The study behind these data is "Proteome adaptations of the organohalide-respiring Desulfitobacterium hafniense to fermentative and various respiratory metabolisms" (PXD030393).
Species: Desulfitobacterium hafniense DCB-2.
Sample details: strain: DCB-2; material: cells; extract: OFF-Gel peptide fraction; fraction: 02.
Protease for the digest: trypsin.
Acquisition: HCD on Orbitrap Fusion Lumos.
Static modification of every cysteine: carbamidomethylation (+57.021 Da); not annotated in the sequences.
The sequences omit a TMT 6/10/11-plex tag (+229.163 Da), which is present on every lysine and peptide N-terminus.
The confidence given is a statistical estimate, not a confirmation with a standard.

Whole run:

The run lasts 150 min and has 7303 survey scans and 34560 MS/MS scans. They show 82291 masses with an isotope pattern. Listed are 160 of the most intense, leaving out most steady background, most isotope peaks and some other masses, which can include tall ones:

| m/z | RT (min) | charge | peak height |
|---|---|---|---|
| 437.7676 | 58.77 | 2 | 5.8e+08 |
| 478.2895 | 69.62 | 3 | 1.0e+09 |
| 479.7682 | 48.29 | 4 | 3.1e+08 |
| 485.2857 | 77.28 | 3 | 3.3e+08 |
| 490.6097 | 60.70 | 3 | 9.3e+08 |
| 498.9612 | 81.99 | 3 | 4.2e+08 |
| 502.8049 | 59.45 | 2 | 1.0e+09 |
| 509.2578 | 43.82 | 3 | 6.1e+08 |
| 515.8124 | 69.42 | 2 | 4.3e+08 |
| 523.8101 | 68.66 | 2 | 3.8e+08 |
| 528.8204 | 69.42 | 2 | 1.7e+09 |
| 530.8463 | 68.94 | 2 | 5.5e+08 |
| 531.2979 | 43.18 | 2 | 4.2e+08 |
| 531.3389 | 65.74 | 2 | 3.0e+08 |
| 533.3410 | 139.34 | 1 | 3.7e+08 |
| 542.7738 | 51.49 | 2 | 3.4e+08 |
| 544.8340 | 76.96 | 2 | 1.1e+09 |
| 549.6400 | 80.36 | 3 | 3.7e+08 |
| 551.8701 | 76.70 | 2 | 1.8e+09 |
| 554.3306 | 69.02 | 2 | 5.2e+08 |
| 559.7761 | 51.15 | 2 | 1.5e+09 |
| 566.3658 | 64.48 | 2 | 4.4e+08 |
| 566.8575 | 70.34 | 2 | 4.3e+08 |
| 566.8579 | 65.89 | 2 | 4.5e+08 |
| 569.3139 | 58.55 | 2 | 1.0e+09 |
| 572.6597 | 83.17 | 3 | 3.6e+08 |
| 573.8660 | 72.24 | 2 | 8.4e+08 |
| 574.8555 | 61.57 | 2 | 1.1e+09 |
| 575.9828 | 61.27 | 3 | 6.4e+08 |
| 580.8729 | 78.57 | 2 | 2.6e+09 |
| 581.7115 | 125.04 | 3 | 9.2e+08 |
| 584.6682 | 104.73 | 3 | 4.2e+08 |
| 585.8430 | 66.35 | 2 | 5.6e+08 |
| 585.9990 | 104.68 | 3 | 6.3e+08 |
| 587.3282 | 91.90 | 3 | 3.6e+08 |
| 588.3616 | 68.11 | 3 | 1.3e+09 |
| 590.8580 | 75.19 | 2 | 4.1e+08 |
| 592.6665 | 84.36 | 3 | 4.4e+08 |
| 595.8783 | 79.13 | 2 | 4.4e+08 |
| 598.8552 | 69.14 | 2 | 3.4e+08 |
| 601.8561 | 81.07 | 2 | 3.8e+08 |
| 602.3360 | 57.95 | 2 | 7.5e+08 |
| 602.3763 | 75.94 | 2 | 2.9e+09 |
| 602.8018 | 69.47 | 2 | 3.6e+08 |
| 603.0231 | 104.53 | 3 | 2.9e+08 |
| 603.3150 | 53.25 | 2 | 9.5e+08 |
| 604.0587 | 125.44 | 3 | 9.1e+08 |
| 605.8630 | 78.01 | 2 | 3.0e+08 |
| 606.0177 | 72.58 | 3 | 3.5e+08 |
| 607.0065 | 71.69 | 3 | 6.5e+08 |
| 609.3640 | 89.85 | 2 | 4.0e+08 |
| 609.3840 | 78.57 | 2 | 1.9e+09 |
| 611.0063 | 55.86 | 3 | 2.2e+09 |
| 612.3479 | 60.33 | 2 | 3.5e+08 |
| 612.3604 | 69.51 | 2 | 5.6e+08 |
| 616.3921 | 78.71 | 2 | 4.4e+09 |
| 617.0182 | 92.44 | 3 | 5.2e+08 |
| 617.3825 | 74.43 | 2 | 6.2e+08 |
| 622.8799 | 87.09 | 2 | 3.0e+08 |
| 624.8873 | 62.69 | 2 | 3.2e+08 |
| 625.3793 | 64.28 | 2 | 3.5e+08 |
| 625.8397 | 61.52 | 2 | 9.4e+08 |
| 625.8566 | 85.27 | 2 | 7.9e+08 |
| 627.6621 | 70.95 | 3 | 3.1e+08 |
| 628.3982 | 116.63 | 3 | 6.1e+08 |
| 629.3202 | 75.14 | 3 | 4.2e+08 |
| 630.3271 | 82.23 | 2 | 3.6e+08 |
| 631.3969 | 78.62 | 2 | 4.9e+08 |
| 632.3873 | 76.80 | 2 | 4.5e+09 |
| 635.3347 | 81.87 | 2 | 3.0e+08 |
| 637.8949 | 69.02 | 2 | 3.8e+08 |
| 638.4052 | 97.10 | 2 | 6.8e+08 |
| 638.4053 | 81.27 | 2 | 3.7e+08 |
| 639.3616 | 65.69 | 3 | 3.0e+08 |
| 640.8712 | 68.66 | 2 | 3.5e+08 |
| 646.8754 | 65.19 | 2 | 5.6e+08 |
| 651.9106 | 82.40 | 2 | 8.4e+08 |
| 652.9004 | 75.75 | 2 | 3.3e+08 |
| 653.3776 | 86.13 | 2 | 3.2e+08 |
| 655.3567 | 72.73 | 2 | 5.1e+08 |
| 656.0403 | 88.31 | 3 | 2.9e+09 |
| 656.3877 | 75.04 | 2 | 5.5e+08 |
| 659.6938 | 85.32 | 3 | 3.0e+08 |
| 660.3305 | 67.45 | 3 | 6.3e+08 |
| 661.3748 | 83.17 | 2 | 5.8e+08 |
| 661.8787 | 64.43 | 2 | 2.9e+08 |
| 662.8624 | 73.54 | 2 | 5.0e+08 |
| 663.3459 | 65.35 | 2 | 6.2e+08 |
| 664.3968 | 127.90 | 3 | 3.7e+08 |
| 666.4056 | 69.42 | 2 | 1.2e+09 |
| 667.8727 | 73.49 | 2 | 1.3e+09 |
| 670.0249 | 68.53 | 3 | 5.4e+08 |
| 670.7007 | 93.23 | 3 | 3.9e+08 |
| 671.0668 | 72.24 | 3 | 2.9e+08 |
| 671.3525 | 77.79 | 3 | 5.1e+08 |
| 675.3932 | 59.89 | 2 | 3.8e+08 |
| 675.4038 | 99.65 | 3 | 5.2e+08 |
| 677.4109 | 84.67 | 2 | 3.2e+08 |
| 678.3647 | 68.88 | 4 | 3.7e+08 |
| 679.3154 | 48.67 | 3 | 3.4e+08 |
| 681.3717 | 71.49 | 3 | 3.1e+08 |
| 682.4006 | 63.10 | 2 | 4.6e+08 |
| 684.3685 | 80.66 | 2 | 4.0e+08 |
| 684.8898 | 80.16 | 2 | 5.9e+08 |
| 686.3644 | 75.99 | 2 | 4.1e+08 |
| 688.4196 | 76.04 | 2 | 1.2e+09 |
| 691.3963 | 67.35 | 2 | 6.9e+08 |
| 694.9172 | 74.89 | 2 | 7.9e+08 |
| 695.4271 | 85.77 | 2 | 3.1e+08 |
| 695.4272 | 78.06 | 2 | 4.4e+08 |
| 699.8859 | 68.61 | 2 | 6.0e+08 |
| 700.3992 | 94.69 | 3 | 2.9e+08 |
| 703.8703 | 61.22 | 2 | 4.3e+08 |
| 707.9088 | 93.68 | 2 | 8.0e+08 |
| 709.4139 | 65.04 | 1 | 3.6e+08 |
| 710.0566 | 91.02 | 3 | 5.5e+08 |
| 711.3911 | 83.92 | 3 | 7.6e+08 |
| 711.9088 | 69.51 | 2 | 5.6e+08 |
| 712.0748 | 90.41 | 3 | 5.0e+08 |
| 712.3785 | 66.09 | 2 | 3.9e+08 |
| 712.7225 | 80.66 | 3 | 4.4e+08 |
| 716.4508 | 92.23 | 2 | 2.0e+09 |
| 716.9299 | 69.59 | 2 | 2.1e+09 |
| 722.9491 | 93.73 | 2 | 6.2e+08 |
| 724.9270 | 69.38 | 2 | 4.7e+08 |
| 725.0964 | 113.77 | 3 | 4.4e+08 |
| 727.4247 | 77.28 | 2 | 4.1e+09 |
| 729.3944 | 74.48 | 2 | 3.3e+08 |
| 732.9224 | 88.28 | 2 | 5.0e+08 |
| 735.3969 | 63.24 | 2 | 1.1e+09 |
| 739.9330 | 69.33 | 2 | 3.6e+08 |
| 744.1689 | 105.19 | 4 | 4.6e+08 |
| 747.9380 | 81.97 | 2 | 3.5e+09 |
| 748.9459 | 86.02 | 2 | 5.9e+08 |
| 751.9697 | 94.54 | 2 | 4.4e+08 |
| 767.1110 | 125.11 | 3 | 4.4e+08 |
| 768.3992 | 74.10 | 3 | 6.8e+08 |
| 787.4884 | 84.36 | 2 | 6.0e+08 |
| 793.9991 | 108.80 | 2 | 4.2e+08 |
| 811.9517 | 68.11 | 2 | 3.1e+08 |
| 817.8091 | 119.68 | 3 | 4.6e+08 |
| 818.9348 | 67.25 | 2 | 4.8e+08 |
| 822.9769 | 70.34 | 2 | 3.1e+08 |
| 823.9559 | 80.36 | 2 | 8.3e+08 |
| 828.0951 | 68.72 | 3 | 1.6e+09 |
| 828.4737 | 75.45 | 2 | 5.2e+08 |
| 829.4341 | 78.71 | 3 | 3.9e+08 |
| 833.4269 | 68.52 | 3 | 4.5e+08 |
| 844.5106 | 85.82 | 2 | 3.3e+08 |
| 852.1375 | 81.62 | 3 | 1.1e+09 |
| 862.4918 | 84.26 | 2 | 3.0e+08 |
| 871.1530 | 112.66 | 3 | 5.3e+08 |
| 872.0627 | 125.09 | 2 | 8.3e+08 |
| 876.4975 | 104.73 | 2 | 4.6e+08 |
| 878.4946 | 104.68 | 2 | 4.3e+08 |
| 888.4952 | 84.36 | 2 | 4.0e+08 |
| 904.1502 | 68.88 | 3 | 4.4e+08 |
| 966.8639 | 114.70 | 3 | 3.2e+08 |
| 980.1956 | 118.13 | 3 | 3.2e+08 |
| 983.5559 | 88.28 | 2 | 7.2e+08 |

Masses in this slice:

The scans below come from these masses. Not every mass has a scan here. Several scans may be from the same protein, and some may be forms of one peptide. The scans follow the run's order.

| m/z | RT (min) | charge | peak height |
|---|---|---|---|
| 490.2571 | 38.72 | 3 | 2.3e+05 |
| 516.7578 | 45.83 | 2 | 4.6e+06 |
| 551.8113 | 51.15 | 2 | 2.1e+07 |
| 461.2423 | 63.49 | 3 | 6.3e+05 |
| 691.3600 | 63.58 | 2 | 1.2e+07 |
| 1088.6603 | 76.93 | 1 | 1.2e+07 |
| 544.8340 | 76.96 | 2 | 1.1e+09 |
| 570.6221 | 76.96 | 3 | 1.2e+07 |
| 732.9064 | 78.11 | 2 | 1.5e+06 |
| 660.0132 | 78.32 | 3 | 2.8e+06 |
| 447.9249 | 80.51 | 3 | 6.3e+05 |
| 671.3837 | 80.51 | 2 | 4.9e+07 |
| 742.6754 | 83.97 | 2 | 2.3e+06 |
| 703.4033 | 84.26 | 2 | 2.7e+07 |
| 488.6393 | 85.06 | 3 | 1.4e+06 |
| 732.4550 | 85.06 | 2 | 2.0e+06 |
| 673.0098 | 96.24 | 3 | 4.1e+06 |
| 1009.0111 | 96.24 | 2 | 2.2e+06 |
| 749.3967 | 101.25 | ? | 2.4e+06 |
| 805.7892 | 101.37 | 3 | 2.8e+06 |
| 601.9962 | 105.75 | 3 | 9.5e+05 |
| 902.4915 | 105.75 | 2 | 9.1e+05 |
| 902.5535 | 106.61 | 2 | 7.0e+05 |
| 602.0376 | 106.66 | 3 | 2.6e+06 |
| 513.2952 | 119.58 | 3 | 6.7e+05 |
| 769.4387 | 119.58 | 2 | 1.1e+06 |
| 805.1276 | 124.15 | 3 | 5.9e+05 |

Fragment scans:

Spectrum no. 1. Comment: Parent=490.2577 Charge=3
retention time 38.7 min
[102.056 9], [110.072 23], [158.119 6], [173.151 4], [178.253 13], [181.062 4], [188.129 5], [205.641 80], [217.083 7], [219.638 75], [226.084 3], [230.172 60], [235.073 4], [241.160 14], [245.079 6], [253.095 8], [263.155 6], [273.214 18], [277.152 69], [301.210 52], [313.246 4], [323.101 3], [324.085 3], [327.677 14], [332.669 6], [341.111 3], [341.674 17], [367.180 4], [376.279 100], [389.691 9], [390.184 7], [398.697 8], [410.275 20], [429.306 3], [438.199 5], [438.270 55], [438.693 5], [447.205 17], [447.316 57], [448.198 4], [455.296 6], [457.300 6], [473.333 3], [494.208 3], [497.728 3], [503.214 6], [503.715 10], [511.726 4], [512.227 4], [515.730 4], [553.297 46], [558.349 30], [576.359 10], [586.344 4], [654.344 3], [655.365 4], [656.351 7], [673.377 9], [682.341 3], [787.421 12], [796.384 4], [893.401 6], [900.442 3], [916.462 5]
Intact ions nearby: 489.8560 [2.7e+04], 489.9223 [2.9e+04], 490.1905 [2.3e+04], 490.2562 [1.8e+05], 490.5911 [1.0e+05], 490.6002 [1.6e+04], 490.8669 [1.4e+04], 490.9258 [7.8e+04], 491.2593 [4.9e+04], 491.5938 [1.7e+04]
Peak annotations: {"y1 +K": 376.279, "y2 +A": 447.316, "y3 +E": 576.359, "y4 +N[Ammonia-loss]": 673.377, "y5 +N": 787.421, "y6 +E": 916.462, "b1 +A": 301.210, "b2 +H": 438.270, "b2 2+": 219.638, "b3 +D": 553.297, "b3 2+": 277.152, "b4 +E": 682.341, "b4 2+": 341.674, "b5 +N": 796.384, "b5 2+": 398.697, "b6 +N[Ammonia-loss]": 893.401, "b6 2+": 447.205, "b7 2+ +E": 511.726, "y2-H2O": 429.306, "y3-H2O": 558.349, "y4-H2O": 655.365, "y4-NH3": 656.351, "b4-H2O 2+": 332.669, "b5-H2O 2+": 389.691, "b5-NH3 2+": 390.184, "b6-H2O 2+": 438.199, "b6-NH3 2+": 438.693, "b7-NH3 2+": 503.214, "a1": 273.214, "a2": 410.275, "a4": 654.344, "int(DE-CO)": 217.083, "int(DE)": 245.079, "int(HD)": 253.095, "int(ENN[Ammonia-loss]-H2O)": 323.101, "int(ENN[Ammonia-loss])": 341.111, "immonium E": 102.056, "immonium H": 110.072, "tag ion": 230.172, "b7 2+ 13C": 512.227}
Best hit: AHDENN[Ammonia-loss]EAK
Confidence: 90%
From: Small ribosomal subunit protein uS17 (rpsQ, B8G1X5)

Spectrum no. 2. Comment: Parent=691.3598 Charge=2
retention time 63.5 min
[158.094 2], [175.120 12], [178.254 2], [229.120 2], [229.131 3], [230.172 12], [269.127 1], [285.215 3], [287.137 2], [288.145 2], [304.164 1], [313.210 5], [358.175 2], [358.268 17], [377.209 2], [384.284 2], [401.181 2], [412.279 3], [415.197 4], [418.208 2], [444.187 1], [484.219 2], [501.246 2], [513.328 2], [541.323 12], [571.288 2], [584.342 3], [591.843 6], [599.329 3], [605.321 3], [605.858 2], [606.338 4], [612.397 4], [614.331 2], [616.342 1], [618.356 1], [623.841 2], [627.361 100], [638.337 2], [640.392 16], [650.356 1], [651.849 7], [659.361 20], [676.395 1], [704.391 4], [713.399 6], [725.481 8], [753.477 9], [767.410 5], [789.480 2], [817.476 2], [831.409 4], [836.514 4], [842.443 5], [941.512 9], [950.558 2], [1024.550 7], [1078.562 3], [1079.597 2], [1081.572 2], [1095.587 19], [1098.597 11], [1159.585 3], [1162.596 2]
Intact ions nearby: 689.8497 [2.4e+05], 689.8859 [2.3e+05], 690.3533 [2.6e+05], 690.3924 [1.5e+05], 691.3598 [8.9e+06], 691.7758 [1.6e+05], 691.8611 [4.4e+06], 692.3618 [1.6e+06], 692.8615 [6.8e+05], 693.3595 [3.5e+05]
Peak annotations: {"y1 +R": 175.120, "y2 +E": 304.164, "y3 +N": 418.208, "b1 +M[Oxidation]": 377.209, "b3 +VE": 605.321, "b4 +V": 704.391, "b5 +I": 817.476, "b7 +M[Oxidation]N": 1078.562, "y1-NH3": 158.094, "y2-NH3": 287.137, "y3-NH3": 401.181, "y4-CH4SO": 501.246, "y5-CH4SO": 614.331, "y6-CH4SO": 713.399, "y7-CH4SO": 842.443, "y8-CH4SO": 941.512, "b2-CH4SO": 412.279, "b3-CH4SO": 541.323, "b4-CH4SO": 640.392, "b5-CH4SO": 753.477, "a4": 676.395, "a5": 789.480, "precursor-CH4SO 2+": 659.361, "tag ion": 230.172}
Best hit: M[Oxidation]VEVIM[Oxidation]NER
Confidence: 90%
From: Transcriptional regulator, MarR family (Dhaf_4406, B8FVK9)

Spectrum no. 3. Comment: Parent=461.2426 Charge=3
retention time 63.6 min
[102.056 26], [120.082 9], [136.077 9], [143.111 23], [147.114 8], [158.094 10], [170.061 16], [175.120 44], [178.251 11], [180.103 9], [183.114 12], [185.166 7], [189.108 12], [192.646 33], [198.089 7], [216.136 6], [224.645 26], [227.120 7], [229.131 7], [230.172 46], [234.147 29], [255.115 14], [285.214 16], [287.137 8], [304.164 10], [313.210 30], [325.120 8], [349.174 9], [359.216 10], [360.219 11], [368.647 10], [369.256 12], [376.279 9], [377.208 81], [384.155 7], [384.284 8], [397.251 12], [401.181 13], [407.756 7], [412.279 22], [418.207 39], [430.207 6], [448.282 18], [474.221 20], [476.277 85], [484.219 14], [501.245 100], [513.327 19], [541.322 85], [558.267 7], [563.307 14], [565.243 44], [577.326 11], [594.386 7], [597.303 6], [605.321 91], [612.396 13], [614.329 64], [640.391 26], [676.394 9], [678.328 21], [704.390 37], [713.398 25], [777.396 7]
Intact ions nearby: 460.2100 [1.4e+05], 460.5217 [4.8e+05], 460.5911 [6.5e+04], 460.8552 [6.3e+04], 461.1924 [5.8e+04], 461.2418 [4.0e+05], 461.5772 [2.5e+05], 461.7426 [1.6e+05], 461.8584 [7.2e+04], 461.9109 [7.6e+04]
Same neutral mass as scan 2, at another charge and at about the same time. The peaks in common include that scan's b1, b3, b4, y1, y2 and y3.
Peak annotations: {"y1 +R": 175.120, "y2 +E": 304.164, "y3 +N": 418.207, "y4 +M[Oxidation]": 565.243, "y5 +I": 678.328, "y6 +V": 777.396, "b1 +M[Oxidation]": 377.208, "b2 +V": 476.277, "b3 +E": 605.321, "b4 +V": 704.390, "y1-NH3": 158.094, "y2-NH3": 287.137, "y3-NH3": 401.181, "y4-CH4SO": 501.245, "y5-CH4SO": 614.329, "y6-CH4SO": 713.398, "b2-CH4SO": 412.279, "b3-CH4SO": 541.322, "b4-CH4SO": 640.391, "a2": 448.282, "a3": 577.326, "a4": 676.394, "immonium E": 102.056, "tag ion": 230.172}
Best hit: M[Oxidation]VEVIM[Oxidation]NER
Confidence: 99%
From: Transcriptional regulator, MarR family (Dhaf_4406, B8FVK9)

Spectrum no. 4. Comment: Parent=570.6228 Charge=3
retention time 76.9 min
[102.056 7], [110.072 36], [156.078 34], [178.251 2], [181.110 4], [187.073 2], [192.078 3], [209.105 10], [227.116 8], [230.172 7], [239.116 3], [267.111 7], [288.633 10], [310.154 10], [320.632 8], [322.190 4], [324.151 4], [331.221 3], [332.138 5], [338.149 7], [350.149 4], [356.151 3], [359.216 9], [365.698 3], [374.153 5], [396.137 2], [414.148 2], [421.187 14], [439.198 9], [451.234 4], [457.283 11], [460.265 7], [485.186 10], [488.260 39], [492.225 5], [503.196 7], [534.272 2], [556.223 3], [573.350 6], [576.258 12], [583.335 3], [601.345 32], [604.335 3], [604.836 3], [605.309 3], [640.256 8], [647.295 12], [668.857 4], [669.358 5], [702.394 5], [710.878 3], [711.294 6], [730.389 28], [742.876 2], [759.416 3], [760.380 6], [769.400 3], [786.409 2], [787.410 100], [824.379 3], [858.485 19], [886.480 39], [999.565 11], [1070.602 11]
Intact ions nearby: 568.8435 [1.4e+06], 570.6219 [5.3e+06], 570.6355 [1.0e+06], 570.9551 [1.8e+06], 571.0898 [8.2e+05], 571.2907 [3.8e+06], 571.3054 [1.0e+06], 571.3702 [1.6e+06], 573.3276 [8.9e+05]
Peak annotations: -
Best hit: no confident match

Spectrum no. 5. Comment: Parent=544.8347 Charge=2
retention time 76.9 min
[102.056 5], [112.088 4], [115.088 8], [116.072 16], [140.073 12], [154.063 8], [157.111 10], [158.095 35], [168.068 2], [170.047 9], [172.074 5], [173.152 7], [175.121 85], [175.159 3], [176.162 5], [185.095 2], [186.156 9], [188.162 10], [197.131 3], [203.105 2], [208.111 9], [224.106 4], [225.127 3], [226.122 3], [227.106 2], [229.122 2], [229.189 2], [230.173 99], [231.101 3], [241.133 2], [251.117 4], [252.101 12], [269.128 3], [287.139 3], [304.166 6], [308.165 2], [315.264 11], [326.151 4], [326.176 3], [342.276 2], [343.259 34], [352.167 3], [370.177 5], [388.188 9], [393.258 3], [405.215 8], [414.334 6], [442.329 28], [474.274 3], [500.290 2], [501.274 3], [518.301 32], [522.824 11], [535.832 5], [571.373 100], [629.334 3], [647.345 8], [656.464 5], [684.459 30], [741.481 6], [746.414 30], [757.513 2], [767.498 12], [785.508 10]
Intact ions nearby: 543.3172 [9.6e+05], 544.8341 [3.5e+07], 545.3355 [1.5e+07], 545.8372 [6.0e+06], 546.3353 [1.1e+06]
Peak annotations: {"y1 +R": 175.121, "y2 +E": 304.166, "y3 +T": 405.215, "y4 +I": 518.301, "y5 +E": 647.345, "y6 +V": 746.414, "b1 +L": 343.259, "b2 +V": 442.329, "b3 +E": 571.373, "b4 +I": 684.459, "b5 +T": 785.508, "y1-H2O": 157.111, "y1-NH3": 158.095, "y2-NH3": 287.139, "y3-NH3": 388.188, "y4-H2O": 500.290, "y4-NH3": 501.274, "y5-H2O": 629.334, "b5-H2O": 767.498, "a1": 315.264, "a2": 414.334, "a4": 656.464, "a5": 757.513, "precursor-H2O 2+": 535.832, "int(TE-CO)": 203.105, "int(VE)": 229.122, "int(TE)": 231.101, "immonium E": 102.056, "immonium R-NH3": 112.088, "tag ion": 230.173}
Best hit: LVEITER
Confidence: 99%
From: Small ribosomal subunit protein uS17 (rpsQ, B8G1X5)

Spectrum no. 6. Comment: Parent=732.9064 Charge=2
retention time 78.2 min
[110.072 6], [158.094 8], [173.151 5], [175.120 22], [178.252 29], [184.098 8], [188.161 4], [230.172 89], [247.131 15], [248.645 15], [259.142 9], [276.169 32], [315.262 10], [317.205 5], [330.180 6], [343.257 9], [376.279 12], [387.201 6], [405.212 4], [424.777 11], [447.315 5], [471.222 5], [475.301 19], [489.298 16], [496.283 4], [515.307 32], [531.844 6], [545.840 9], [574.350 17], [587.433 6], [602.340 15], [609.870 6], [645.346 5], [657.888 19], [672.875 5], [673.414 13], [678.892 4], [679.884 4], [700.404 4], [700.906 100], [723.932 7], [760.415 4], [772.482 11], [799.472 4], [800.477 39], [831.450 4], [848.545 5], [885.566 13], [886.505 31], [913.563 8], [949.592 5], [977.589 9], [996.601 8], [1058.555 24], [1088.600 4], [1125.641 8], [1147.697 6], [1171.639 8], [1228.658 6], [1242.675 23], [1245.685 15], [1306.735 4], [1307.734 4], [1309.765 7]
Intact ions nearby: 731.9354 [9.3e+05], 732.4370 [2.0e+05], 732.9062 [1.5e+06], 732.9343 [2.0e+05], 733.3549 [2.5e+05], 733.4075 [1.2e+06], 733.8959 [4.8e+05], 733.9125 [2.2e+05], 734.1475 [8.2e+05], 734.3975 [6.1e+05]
Peak annotations: {"y1 +R": 175.120, "y2 +T": 276.169, "y3 +E": 405.212, "b1 +I": 343.257, "b3 +GD": 515.307, "b4 +S": 602.340, "b6 +VV": 800.477, "b7 +I": 913.563, "y1-NH3": 158.094, "y2-NH3": 259.142, "y3-H2O": 387.201, "y6-CH4SO": 700.404, "y7-CH4SO": 799.472, "y8-CH4SO": 886.505, "y10-CH4SO": 1058.555, "b8-CH4SO": 996.601, "b9-CH4SO": 1125.641, "b9-H2O": 1171.639, "a1": 315.262, "a6": 772.482, "a7": 885.566, "precursor-CH4SO 2+": 700.906, "tag ion": 230.172}
Best hit: IGDSVVIM[Oxidation]ETR
Confidence: 99%
From: Small ribosomal subunit protein uS17 (rpsQ, B8G1X5)

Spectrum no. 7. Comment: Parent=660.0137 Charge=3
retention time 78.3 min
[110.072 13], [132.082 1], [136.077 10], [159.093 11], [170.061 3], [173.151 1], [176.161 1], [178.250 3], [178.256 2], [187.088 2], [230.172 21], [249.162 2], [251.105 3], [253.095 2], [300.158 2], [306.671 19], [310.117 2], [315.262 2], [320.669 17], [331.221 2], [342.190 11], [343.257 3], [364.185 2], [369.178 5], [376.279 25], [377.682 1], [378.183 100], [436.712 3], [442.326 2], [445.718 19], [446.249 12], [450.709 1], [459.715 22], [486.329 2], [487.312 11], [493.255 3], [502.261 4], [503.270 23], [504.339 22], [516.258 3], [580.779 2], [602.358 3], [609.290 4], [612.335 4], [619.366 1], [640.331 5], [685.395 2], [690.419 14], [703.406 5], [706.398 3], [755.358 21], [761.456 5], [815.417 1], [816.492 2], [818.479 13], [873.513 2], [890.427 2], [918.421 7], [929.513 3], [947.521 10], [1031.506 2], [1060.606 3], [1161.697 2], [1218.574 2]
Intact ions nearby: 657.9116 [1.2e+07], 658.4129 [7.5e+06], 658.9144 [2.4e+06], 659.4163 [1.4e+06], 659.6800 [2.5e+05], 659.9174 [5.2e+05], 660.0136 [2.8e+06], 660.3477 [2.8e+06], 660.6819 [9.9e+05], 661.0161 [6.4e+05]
Peak annotations: {"y1 +K": 376.279, "y2 +Q": 504.339, "y3 +W": 690.419, "y4 +A": 761.456, "y5 +G": 818.479, "y6 +E": 947.521, "y7 +I": 1060.606, "y8 2+ +Y": 612.335, "b1 +T": 331.221, "b2 +D": 446.249, "b3 +G": 503.270, "b4 +H": 640.331, "b4 2+": 320.669, "b5 +D": 755.358, "b5 2+": 378.183, "b6 +Y": 918.421, "b6 2+": 459.715, "b7 +I": 1031.506, "b7 2+": 516.258, "b8 2+ +E": 580.779, "b9 2+ +G": 609.290, "y2-H2O": 486.329, "y2-NH3": 487.312, "y6-H2O": 929.513, "b5-H2O 2+": 369.178, "b6-H2O 2+": 450.709, "a6": 890.427, "int(HD)": 253.095, "int(IEG)": 300.158, "int(DGH)": 310.117, "immonium H": 110.072, "immonium Y": 136.077, "immonium W": 159.093, "tag ion": 230.172}
Best hit: TDGHDYIEGAWQK
Confidence: 99%
From: UDP-N-acetylmuramoyl-tripeptide--D-alanyl-D-alanine ligase (murF, B8FT60)

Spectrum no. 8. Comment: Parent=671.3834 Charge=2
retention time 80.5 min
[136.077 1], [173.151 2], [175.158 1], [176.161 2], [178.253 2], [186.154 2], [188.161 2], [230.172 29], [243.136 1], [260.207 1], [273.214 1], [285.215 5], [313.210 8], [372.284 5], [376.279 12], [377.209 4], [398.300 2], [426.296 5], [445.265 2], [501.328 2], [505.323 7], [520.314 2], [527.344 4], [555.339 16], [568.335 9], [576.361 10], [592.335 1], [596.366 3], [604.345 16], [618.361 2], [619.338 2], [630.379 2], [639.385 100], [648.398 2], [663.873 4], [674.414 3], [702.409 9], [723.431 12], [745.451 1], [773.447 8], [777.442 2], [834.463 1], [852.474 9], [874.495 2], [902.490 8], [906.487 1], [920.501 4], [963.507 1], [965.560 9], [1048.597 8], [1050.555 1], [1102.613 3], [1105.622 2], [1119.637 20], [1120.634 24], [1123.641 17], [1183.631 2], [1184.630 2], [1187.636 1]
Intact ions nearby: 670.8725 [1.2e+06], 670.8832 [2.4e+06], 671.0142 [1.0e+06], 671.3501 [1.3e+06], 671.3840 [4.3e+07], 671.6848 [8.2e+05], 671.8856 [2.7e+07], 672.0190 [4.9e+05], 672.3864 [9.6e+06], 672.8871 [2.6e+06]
Peak annotations: {"y1 +K": 376.279, "y2 +E": 505.323, "y3 +A": 576.361, "y4 +F": 723.431, "y5 +E": 852.474, "y6 +L": 965.560, "b1 +M[Oxidation]": 377.209, "b3 +LE": 619.338, "y5-H2O": 834.463, "b2-CH4SO": 426.296, "b3-CH4SO": 555.339, "b4-CH4SO": 702.409, "b5-CH4SO": 773.447, "b6-CH4SO": 902.490, "precursor-CH4SO 2+": 639.385, "tag ion": 230.172}
Best hit: M[Oxidation]LEFAEK
Confidence: 99%
From: 4Fe-4S ferredoxin-type domain-containing protein (Dhaf_3088, B8G050)

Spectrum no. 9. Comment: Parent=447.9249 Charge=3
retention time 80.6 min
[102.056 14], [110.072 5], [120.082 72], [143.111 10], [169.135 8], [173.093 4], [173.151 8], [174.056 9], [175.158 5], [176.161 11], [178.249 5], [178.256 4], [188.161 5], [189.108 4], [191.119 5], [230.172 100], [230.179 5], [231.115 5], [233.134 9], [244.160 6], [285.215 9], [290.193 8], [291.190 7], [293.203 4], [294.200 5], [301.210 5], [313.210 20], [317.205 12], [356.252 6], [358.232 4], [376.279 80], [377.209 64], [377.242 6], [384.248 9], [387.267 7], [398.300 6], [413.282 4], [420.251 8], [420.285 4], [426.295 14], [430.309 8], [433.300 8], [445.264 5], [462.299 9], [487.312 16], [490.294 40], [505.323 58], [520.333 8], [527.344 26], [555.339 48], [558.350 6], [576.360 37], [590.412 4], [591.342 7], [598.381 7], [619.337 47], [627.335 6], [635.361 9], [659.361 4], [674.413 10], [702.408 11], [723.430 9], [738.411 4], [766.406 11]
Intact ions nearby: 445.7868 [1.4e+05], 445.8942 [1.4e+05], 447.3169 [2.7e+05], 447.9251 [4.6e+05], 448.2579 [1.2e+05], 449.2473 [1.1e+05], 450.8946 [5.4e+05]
Same neutral mass as scan 8, in a different charge state and at about the same time. The peaks in common include that scan's b1, b3, y1, y2, y3 and y4.
Peak annotations: {"y1 +K": 376.279, "y2 +E": 505.323, "y3 +A": 576.360, "y4 +F": 723.430, "b1 +M[Oxidation]": 377.209, "b2 +L": 490.294, "b3 +E": 619.337, "b4 +F": 766.406, "y2-H2O": 487.312, "y2-H2O 2+": 244.160, "y3-H2O": 558.350, "b2-CH4SO": 426.295, "b3-CH4SO": 555.339, "b4-CH4SO": 702.408, "a2": 462.299, "a3": 591.342, "a4": 738.411, "immonium E": 102.056, "immonium F": 120.082, "tag ion": 230.172}
Best hit: M[Oxidation]LEFAEK
Confidence: 99%
From: 4Fe-4S ferredoxin-type domain-containing protein (Dhaf_3088, B8G050)

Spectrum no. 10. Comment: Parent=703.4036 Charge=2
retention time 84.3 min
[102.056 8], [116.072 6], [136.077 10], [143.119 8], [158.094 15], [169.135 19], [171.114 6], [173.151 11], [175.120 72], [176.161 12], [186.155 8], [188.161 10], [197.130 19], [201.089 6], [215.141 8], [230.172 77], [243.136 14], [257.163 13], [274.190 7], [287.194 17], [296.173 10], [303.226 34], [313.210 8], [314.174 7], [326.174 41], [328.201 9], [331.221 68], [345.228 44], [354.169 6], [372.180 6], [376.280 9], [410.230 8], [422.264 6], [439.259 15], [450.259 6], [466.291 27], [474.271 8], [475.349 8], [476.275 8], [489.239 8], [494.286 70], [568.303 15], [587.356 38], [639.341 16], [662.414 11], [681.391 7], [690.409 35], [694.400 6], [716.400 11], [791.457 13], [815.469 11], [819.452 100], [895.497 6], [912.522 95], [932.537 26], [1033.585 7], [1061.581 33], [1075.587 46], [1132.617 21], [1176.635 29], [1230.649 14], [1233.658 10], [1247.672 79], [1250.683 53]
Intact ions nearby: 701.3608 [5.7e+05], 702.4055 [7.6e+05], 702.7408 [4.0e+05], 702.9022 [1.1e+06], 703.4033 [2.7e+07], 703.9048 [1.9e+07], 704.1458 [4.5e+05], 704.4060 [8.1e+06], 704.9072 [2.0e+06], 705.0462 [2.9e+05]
Peak annotations: {"y1 +R": 175.120, "y2 +V": 274.190, "y3 +A": 345.228, "y4 +E": 474.271, "y5 +L": 587.356, "y6 +E": 716.400, "y7 +V": 815.469, "y8 +P": 912.522, "y9 +Y": 1075.587, "b1 +T": 331.221, "b2 +Y": 494.286, "b4 +PV": 690.409, "b5 +E": 819.452, "b6 +L": 932.537, "b7 +E": 1061.581, "b8 +A": 1132.617, "y1-NH3": 158.094, "y2-NH3": 257.163, "y3-NH3": 328.201, "y8-NH3": 895.497, "b2-H2O": 476.275, "a1": 303.226, "a2": 466.291, "a4": 662.414, "a5": 791.457, "a7": 1033.585, "precursor-H2O 2+": 694.400, "int(AV-CO)": 143.119, "int(PV-CO)": 169.135, "int(AV)": 171.114, "int(PV)": 197.130, "int(EA)": 201.089, "int(EL-CO)": 215.141, "int(EL)": 243.136, "int(LEA)": 314.174, "int(PVE)": 326.174, "int(ELE-H2O)": 354.169, "int(ELE)": 372.180, "int(PVEL)": 439.259, "int(YPVE)": 489.239, "int(PVELE)": 568.303, "int(PVELEA)": 639.341, "immonium E": 102.056, "immonium Y": 136.077, "tag ion": 230.172}
Best hit: TYPVELEAVR
Confidence: 99%
From: Transcriptional regulator, MarR family (Dhaf_4406, B8FVK9)

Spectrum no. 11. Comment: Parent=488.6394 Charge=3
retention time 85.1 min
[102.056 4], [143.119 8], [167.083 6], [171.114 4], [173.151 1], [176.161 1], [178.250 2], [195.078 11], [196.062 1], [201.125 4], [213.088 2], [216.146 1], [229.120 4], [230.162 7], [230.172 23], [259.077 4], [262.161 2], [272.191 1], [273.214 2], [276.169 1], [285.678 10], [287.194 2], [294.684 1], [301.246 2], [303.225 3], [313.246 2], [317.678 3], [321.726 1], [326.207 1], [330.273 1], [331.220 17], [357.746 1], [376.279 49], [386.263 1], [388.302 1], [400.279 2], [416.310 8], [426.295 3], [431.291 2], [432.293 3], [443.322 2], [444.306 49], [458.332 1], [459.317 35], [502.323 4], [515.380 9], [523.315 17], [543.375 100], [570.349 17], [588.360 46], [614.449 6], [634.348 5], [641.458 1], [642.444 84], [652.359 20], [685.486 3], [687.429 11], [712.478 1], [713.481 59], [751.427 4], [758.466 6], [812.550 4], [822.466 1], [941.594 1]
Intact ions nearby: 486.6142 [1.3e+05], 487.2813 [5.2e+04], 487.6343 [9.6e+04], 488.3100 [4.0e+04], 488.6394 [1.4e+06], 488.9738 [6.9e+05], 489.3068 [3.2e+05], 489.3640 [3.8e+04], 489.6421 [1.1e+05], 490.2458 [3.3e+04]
Peak annotations: {"y1 +K": 376.279, "y2 +M[Oxidation]": 523.315, "y2 2+": 262.161, "y3 +E": 652.359, "y4 +V": 751.427, "y5 +A": 822.466, "b1 +T": 331.220, "b2 +I": 444.306, "b3 +V": 543.375, "b4 +V": 642.444, "b5 +A": 713.481, "b6 +V": 812.550, "b7 +E": 941.594, "y2-CH4SO": 459.317, "y2-CH4SO 2+": 230.162, "y3-CH4SO": 588.360, "y3-H2O": 634.348, "y3-H2O 2+": 317.678, "y4-CH4SO": 687.429, "y5-CH4SO": 758.466, "b2-H2O": 426.295, "a1": 303.225, "a2": 416.310, "a3": 515.380, "a4": 614.449, "a5": 685.486, "int(VA-CO)": 143.119, "int(VA)": 171.114, "int(VE-CO)": 201.125, "int(VE)": 229.120, "immonium E": 102.056, "tag ion": 230.172}
Best hit: TIVVAVEM[Oxidation]K
Confidence: 99%
From: Small ribosomal subunit protein uS17 (rpsQ, B8G1X5)

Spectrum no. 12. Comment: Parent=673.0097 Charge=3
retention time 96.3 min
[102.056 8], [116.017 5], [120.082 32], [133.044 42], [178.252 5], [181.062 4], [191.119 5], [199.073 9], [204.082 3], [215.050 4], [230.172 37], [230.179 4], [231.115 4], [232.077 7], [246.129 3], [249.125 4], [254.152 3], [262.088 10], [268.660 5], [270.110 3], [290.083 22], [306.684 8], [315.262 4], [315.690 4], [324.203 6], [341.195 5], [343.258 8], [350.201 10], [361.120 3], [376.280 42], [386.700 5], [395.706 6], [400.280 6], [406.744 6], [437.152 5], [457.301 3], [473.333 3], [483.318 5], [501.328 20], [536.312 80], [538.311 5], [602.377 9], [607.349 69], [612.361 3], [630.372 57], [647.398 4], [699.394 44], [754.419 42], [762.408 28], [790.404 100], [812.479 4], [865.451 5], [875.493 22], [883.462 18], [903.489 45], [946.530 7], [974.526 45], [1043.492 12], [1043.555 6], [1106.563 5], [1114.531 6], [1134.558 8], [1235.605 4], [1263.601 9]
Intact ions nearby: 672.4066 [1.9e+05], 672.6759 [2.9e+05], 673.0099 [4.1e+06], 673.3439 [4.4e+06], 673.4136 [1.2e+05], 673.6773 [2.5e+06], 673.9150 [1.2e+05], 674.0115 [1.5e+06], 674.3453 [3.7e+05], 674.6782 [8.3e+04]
Peak annotations: {"y1 +K": 376.280, "y2 +C": 536.312, "y2 2+": 268.660, "y3 +A": 607.349, "y4 +F": 754.419, "y5 +E": 883.462, "y6 +C": 1043.492, "y7 +A": 1114.531, "b1 +L": 343.258, "b2 +G": 400.280, "b3 +T": 501.328, "b4 +E": 630.372, "b5 +C": 790.404, "b6 +L": 903.489, "b7 +A": 974.526, "b8 +C": 1134.558, "b9 +E": 1263.601, "y5-H2O": 865.451, "b3-H2O": 483.318, "b4-H2O": 612.361, "a1": 315.262, "a3": 473.333, "a4": 602.377, "a5": 762.408, "a6": 875.493, "a7": 946.530, "a8": 1106.563, "a9": 1235.605, "int(AC-CO)": 204.082, "int(AC)": 232.077, "int(EC-CO)": 262.088, "int(EC)": 290.083, "int(ACE)": 361.120, "int(CEF)": 437.152, "immonium E": 102.056, "immonium F": 120.082, "immonium C(cam)": 133.044, "tag ion": 230.172}
Best hit: LGTECLACEFACK
Confidence: 99%
From: 4Fe-4S ferredoxin-type domain-containing protein (Dhaf_3088, B8G050)

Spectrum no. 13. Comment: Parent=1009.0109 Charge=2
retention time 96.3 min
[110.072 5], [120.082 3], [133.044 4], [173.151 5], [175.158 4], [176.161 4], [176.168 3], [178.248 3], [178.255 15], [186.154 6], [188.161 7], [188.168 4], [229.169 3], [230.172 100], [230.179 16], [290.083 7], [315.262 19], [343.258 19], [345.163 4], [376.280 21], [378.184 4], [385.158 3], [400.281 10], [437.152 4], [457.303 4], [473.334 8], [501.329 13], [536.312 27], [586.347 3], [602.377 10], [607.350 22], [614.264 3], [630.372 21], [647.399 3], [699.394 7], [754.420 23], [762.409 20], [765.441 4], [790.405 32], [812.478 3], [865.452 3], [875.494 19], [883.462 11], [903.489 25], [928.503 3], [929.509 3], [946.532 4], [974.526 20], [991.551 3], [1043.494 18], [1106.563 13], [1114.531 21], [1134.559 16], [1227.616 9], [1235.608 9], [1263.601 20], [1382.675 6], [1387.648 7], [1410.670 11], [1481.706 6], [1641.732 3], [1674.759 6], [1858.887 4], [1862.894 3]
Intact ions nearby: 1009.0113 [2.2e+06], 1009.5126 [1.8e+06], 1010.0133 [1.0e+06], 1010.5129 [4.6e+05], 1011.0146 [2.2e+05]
The same neutral mass as scan 12, in a different charge state and at about the same time. Shared peaks include scan 12's b9, y1, y2, y3, y4, y5, y6 and y7.
Peak annotations: {"y1 +K": 376.280, "y2 +C": 536.312, "y3 +A": 607.350, "y4 +F": 754.420, "y5 +E": 883.462, "y6 +C": 1043.494, "y7 +A": 1114.531, "y8 +L": 1227.616, "y9 +C": 1387.648, "y12 +GTE": 1674.759, "b1 +L": 343.258, "b2 +G": 400.281, "b3 +T": 501.329, "b4 +E": 630.372, "b5 +C": 790.405, "b6 +L": 903.489, "b7 +A": 974.526, "b8 +C": 1134.559, "b9 +E": 1263.601, "b10 +F": 1410.670, "b11 +A": 1481.706, "b12 +C": 1641.732, "y5-H2O": 865.452, "a1": 315.262, "a3": 473.334, "a4": 602.377, "a5": 762.409, "a6": 875.494, "a7": 946.532, "a8": 1106.563, "a9": 1235.608, "a10": 1382.675, "int(EC)": 290.083, "int(CLA)": 345.163, "int(CEF)": 437.152, "immonium F": 120.082, "immonium C(cam)": 133.044, "tag ion": 230.172}
Best hit: LGTECLACEFACK
Confidence: 99%
From: 4Fe-4S ferredoxin-type domain-containing protein (Dhaf_3088, B8G050)

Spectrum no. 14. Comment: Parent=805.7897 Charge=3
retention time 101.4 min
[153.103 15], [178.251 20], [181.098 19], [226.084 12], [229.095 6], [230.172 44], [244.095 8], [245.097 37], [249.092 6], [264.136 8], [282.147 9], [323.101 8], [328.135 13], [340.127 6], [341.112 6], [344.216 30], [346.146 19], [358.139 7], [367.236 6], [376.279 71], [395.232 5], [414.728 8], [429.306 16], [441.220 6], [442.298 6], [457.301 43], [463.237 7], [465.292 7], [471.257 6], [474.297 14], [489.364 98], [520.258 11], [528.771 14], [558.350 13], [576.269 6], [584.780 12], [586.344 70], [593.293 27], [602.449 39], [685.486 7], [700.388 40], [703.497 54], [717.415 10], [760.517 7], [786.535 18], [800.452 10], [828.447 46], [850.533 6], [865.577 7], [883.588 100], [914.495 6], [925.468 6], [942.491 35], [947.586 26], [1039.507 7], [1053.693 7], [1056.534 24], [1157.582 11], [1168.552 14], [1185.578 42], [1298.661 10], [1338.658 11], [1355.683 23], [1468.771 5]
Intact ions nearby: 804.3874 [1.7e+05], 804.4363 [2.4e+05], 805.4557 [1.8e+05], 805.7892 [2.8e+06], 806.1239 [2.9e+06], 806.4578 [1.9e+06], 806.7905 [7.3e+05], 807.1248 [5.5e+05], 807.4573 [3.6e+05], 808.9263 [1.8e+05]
Peak annotations: {"y1 +K": 376.279, "y2 +L": 489.364, "y3 +I": 602.449, "y4 +T": 703.497, "y5 +M[Oxidation]": 850.533, "y6 +P": 947.586, "y6 2+": 474.297, "b1 +N": 344.216, "b2 +L": 457.301, "b3 +E": 586.344, "b4 +N": 700.388, "b5 +Q": 828.447, "b6 +N": 942.491, "b7 +N": 1056.534, "b8 +E": 1185.578, "b9 +L": 1298.661, "b10 +G": 1355.683, "b11 +L": 1468.771, "y4-H2O": 685.486, "y5-CH4SO": 786.535, "y6-CH4SO": 883.588, "y6-CH4SO 2+": 442.298, "y6-H2O 2+": 465.292, "y8-CH4SO": 1053.693, "b6-NH3": 925.468, "b7-NH3": 1039.507, "b8-NH3": 1168.552, "b10-NH3": 1338.658, "a2": 429.306, "a3": 558.350, "a5": 800.452, "a6": 914.495, "a8": 1157.582, "int(EN-H2O)": 226.084, "int(NN)": 229.095, "int(EN)": 244.095, "int(PM[Oxidation])": 245.097, "int(M[Oxidation]T)": 249.092, "int(PM[Oxidation]T-H2O)": 328.135, "int(NNE-H2O)": 340.127, "int(PM[Oxidation]T)": 346.146, "int(NNE)": 358.139, "tag ion": 230.172}
Best hit: NLENQNNELGLPM[Oxidation]TILK
Confidence: 99%
From: UDP-N-acetylmuramoyl-tripeptide--D-alanyl-D-alanine ligase (murF, B8FT60)

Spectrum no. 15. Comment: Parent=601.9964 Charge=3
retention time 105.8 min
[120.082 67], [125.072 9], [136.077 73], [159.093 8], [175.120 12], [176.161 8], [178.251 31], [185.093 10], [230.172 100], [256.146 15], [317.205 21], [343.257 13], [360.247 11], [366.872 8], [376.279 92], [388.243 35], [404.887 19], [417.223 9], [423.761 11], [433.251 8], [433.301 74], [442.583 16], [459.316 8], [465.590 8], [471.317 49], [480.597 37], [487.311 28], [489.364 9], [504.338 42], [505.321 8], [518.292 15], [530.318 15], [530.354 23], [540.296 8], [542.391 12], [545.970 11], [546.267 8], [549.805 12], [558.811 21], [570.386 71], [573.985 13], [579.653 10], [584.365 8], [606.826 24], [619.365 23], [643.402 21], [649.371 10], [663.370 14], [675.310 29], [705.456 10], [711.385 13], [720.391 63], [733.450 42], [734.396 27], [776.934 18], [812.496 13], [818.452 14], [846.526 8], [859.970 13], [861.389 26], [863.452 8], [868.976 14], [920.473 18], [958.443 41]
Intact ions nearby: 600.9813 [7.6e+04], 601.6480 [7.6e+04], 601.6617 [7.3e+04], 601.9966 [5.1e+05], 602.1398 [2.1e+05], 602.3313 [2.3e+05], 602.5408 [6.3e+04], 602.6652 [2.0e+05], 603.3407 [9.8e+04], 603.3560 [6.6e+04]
Peak annotations: {"y1 +R": 175.120, "y3 +NQ": 417.223, "y4 +E": 546.267, "y5 +E": 675.310, "y6 +W": 861.389, "y7 +P": 958.443, "b1 +L": 343.257, "b2 +Q": 471.317, "b3 +V": 570.386, "b4 +Y": 733.450, "b5 +I": 846.526, "a3": 542.391, "a4": 705.456, "immonium Y": 136.077, "immonium W": 159.093, "tag ion": 230.172}
Best hit: LQVYIPWEENQR
Confidence: 99%
From: YigZ family protein (Dhaf_3065, B8G027)

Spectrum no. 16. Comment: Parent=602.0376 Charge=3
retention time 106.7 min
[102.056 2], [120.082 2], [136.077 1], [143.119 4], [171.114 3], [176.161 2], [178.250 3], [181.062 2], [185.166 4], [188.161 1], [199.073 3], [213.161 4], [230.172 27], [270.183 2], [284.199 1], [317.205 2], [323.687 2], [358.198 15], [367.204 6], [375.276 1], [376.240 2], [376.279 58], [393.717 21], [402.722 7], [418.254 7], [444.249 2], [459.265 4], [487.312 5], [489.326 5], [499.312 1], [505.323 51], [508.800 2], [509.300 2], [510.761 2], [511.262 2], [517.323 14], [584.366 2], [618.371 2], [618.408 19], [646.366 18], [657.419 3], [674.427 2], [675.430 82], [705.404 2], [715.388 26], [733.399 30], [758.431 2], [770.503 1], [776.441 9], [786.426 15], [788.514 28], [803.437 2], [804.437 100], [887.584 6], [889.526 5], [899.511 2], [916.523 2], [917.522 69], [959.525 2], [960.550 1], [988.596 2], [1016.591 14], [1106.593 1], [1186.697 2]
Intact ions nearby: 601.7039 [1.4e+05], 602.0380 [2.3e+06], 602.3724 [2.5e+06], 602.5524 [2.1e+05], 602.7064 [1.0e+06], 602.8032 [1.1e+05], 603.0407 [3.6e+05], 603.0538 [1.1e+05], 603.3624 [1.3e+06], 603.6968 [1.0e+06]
Peak annotations: {"y1 +K": 376.279, "y2 +E": 505.323, "y3 +L": 618.408, "y4 +G": 675.430, "y5 +L": 788.514, "y6 +V": 887.584, "b1 +S": 317.205, "b2 +T": 418.254, "b3 +V": 517.323, "b4 +E": 646.366, "b5 +S": 733.399, "b6 +A": 804.437, "b7 +L": 917.522, "b8 +V": 1016.591, "b10 +LG": 1186.697, "y2-H2O": 487.312, "y4-H2O": 657.419, "y5-H2O": 770.503, "b3-H2O": 499.312, "b5-H2O": 715.388, "b6-H2O": 786.426, "b7-H2O": 899.511, "a3": 489.326, "a4": 618.371, "a5": 705.404, "a6": 776.441, "a7": 889.526, "a8": 988.596, "int(LG-CO)": 143.119, "int(LG)": 171.114, "int(LV-CO)": 185.166, "int(LV)": 213.161, "int(VLG)": 270.183, "int(ALV)": 284.199, "immonium E": 102.056, "tag ion": 230.172}
Best hit: STVESALVLGLEK
Confidence: 99%
From: DUF3828 domain-containing protein (Dhaf_1315, B8G253)

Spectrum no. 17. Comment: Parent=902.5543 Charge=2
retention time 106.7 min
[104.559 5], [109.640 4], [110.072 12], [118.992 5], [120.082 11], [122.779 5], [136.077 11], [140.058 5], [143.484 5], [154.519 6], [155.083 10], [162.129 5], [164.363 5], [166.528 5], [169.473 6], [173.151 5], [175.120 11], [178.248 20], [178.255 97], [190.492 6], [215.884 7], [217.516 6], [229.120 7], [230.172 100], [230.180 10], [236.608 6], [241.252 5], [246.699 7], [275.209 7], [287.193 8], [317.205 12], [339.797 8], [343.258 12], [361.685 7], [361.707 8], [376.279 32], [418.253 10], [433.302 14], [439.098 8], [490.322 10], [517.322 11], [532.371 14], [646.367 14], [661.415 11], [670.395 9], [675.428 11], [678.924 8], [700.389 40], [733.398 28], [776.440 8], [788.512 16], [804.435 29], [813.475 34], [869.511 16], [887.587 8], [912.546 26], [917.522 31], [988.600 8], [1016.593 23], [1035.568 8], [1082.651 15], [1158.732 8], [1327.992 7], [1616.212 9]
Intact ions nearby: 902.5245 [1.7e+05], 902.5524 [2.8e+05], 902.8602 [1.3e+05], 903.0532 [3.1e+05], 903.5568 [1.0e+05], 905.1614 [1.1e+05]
Same neutral mass as scan 16, in a different charge state and at about the same time. Shared peaks include that scan's b5, b6, b7, b8, y1, y4, y5 and y6.
Peak annotations: {"y1 +K": 376.279, "y4 +GLE": 675.428, "y5 +L": 788.512, "y6 +V": 887.587, "y9 +SAL": 1158.732, "b1 +S": 317.205, "b2 +T": 418.253, "b3 +V": 517.322, "b4 +E": 646.367, "b5 +S": 733.398, "b6 +A": 804.435, "b7 +L": 917.522, "b8 +V": 1016.593, "a6": 776.440, "a8": 988.600, "tag ion": 230.172}
Best hit: STVESALVLGLEK
Confidence: 99%
From: DUF3828 domain-containing protein (Dhaf_1315, B8G253)

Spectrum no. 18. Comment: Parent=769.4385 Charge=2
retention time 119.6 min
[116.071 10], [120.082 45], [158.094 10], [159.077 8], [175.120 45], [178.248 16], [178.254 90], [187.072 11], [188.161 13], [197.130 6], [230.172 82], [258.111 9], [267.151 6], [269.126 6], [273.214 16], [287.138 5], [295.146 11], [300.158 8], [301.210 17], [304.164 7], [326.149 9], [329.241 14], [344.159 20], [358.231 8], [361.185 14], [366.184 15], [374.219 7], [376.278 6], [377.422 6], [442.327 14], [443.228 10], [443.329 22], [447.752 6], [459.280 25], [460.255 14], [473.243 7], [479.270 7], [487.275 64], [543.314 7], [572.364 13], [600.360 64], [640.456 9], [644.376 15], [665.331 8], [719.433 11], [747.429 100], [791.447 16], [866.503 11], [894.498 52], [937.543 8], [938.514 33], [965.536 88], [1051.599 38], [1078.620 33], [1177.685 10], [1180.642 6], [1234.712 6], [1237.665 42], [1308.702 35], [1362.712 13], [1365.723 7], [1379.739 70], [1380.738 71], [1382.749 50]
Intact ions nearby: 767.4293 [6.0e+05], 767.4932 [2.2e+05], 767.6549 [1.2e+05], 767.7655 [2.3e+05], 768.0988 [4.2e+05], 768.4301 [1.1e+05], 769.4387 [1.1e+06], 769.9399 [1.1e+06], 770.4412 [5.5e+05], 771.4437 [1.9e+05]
Peak annotations: {"y1 +R": 175.120, "y2 +E": 304.164, "y3 +G": 361.185, "y4 +V": 460.255, "y6 +AL": 644.376, "y7 +F": 791.447, "y8 +F": 938.514, "y9 +I": 1051.599, "y10 +E": 1180.642, "y11 +G": 1237.665, "b1 +A": 301.210, "b2 +G": 358.231, "b3 +E": 487.275, "b4 +I": 600.360, "b5 +F": 747.429, "b6 +F": 894.498, "b7 +A": 965.536, "b8 +L": 1078.620, "b9 +V": 1177.685, "b10 +G": 1234.712, "y1-NH3": 158.094, "y2-NH3": 287.138, "y3-NH3": 344.159, "y4-NH3": 443.228, "a1": 273.214, "a3": 459.280, "a4": 572.364, "a5": 719.433, "a6": 866.503, "a7": 937.543, "int(GE-CO)": 159.077, "int(GE)": 187.072, "int(FF-CO)": 267.151, "int(FF)": 295.146, "int(GEI)": 300.158, "int(FFA)": 366.184, "int(IFFA)": 479.270, "immonium F": 120.082, "tag ion": 230.172}
Best hit: AGEIFFALVGER
Confidence: 99%
From: UDP-N-acetylmuramoyl-tripeptide--D-alanyl-D-alanine ligase (murF, B8FT60)

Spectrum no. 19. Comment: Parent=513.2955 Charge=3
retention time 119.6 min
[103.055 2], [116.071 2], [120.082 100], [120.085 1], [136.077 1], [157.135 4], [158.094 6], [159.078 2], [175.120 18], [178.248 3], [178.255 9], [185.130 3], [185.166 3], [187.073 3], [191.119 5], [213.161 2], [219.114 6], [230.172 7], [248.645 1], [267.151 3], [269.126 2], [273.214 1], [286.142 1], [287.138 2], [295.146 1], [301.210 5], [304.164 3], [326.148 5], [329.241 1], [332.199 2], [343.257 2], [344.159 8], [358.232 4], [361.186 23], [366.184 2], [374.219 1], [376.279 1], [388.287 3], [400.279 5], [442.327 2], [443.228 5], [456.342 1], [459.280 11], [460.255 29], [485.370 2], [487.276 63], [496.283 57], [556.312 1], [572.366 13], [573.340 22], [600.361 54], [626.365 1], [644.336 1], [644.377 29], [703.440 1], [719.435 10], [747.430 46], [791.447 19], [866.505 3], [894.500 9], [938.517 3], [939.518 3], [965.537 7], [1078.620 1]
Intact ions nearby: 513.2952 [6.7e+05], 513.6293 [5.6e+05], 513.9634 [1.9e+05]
The same neutral mass as scan 18, in a different charge state and at about the same time. The peaks in common include that scan's b8, y1, y2, y3, y4, y6, y7 and y8.
Peak annotations: {"y1 +R": 175.120, "y2 +E": 304.164, "y3 +G": 361.186, "y4 +V": 460.255, "y5 +L": 573.340, "y6 +A": 644.377, "y7 +F": 791.447, "y8 +F": 938.517, "b1 +A": 301.210, "b2 +G": 358.232, "b3 +E": 487.276, "b4 +I": 600.361, "b5 +F": 747.430, "b6 +F": 894.500, "b7 +A": 965.537, "b8 +L": 1078.620, "y1-NH3": 158.094, "y2-NH3": 287.138, "y3-NH3": 344.159, "y4-NH3": 443.228, "y5-NH3": 556.312, "y6-H2O": 626.365, "a1": 273.214, "a3": 459.280, "a4": 572.366, "a5": 719.435, "a6": 866.505, "int(AL-CO)": 157.135, "int(GE-CO)": 159.078, "int(AL)": 185.130, "int(LV-CO)": 185.166, "int(GE)": 187.073, "int(FA-CO)": 191.119, "int(LV)": 213.161, "int(FA)": 219.114, "int(FF-CO)": 267.151, "int(VGE)": 286.142, "int(FF)": 295.146, "int(FAL)": 332.199, "int(FFA)": 366.184, "immonium F": 120.082, "tag ion": 230.172, "y8 13C": 939.518}
Best hit: AGEIFFALVGER
Confidence: 99%
From: UDP-N-acetylmuramoyl-tripeptide--D-alanyl-D-alanine ligase (murF, B8FT60)

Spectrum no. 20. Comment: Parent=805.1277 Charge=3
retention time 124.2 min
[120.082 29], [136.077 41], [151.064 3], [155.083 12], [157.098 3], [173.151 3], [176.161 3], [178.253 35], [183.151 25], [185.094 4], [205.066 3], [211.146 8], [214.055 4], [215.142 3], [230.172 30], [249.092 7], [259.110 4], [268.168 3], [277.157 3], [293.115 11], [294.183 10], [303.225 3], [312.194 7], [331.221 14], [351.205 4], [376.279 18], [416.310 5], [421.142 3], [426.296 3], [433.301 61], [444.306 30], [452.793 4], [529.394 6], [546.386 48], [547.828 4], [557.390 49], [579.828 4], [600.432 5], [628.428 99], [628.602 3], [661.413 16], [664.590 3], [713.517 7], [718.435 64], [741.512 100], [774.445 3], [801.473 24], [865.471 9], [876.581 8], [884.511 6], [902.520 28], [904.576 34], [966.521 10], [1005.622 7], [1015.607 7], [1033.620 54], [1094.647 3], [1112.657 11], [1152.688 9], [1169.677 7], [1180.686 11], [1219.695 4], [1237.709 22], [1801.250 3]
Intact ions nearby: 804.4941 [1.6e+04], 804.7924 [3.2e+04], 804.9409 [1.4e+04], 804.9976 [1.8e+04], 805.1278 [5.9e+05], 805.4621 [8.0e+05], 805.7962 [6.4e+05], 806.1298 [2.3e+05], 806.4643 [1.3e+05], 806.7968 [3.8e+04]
Peak annotations: {"y1 +K": 376.279, "y2 +G": 433.301, "y3 +L": 546.386, "y4 +D": 661.413, "y5 +G": 718.435, "y6 +M[Oxidation]": 865.471, "y7 +T": 966.521, "b1 +T": 331.221, "b2 +L": 444.306, "b3 +L": 557.390, "b4 +A": 628.428, "b5 +L": 741.512, "b6 +Y": 904.576, "b7 +E": 1033.620, "b8 +F": 1180.686, "b9 +G": 1237.709, "y5-NH3 2+": 351.205, "y6-CH4SO": 801.473, "y7-CH4SO": 902.520, "y9-CH4SO": 1112.657, "y9-H2O 2+": 579.828, "y10-CH4SO": 1169.677, "b2-H2O": 426.296, "b7-H2O": 1015.607, "b9-H2O": 1219.695, "a1": 303.225, "a2": 416.310, "a3": 529.394, "a4": 600.432, "a5": 713.517, "a6": 876.581, "a7": 1005.622, "a8": 1152.688, "int(GP)": 155.083, "int(PL-CO)": 183.151, "int(M[Oxidation]G)": 205.066, "int(PL)": 211.146, "int(LT)": 215.142, "int(TM[Oxidation])": 249.092, "int(GPL)": 268.168, "int(LY)": 277.157, "int(YE)": 293.115, "int(PLT-H2O)": 294.183, "int(PLT)": 312.194, "int(TM[Oxidation]GD)": 421.142, "immonium F": 120.082, "immonium Y": 136.077, "tag ion": 230.172}
Best hit: TLLALYEFGPLTM[Oxidation]GDLGK
Confidence: 99%
From: Transcriptional regulator, MarR family (Dhaf_4406, B8FVK9)

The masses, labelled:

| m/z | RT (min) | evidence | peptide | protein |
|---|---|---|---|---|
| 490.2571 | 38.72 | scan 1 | AHDENN[Ammonia-loss]EAK | rpsQ |
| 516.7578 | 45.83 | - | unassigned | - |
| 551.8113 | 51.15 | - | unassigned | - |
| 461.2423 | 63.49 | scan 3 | M[Oxidation]VEVIM[Oxidation]NER | Transcriptional regulator, MarR family (B8FVK9) |
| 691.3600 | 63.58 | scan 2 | M[Oxidation]VEVIM[Oxidation]NER | Transcriptional regulator, MarR family (B8FVK9) |
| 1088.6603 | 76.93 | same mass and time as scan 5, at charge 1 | LVEITER | rpsQ |
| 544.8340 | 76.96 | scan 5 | LVEITER | rpsQ |
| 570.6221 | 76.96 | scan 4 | unassigned | - |
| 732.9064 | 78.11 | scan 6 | IGDSVVIM[Oxidation]ETR | rpsQ |
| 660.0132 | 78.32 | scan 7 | TDGHDYIEGAWQK | murF |
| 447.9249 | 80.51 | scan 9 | M[Oxidation]LEFAEK | 4Fe-4S ferredoxin-type domain-containing protein (B8G050) |
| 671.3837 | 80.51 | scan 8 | M[Oxidation]LEFAEK | 4Fe-4S ferredoxin-type domain-containing protein (B8G050) |
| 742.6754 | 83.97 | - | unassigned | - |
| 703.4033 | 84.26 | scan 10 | TYPVELEAVR | Transcriptional regulator, MarR family (B8FVK9) |
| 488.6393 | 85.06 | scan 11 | TIVVAVEM[Oxidation]K | rpsQ |
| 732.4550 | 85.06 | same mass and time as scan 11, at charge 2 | TIVVAVEM[Oxidation]K | rpsQ |
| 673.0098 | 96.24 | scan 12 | LGTECLACEFACK | 4Fe-4S ferredoxin-type domain-containing protein (B8G050) |
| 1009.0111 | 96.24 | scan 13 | LGTECLACEFACK | 4Fe-4S ferredoxin-type domain-containing protein (B8G050) |
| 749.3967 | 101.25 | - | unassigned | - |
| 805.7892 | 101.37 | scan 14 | NLENQNNELGLPM[Oxidation]TILK | murF |
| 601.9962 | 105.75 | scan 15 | LQVYIPWEENQR | YigZ family protein (B8G027) |
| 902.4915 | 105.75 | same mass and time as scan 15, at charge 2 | LQVYIPWEENQR | YigZ family protein (B8G027) |
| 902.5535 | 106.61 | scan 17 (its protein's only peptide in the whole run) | STVESALVLGLEK | DUF3828 domain-containing protein (B8G253) (rests on one peptide) |
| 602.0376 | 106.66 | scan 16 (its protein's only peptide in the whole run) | STVESALVLGLEK | DUF3828 domain-containing protein (B8G253) (rests on one peptide) |
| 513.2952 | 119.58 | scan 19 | AGEIFFALVGER | murF |
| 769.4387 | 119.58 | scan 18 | AGEIFFALVGER | murF |
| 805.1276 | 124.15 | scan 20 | TLLALYEFGPLTM[Oxidation]GDLGK | Transcriptional regulator, MarR family (B8FVK9) |

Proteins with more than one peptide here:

- Scans 1, 5, 6 and 11: 4 peptides of Small ribosomal subunit protein uS17 (rpsQ, B8G1X5). These scans cover residues 21-29, 47-66 and 76-82 of its 86 residues.
- Scans 2, 3, 10 and 20: 3 peptides of Transcriptional regulator, MarR family (Dhaf_4406, B8FVK9). These scans cover residues 42-59, 104-112 and 148-157 of its 168 residues.
- Scans 7, 14, 18 and 19: 3 peptides of UDP-N-acetylmuramoyl-tripeptide--D-alanyl-D-alanine ligase (murF, B8FT60). These scans cover residues 35-59 and 139-155 of its 482 residues.
- Scans 8, 9, 12 and 13: 2 peptides of 4Fe-4S ferredoxin-type domain-containing protein (Dhaf_3088, B8G050). These scans cover residues 1-7 and 59-71 of its 95 residues.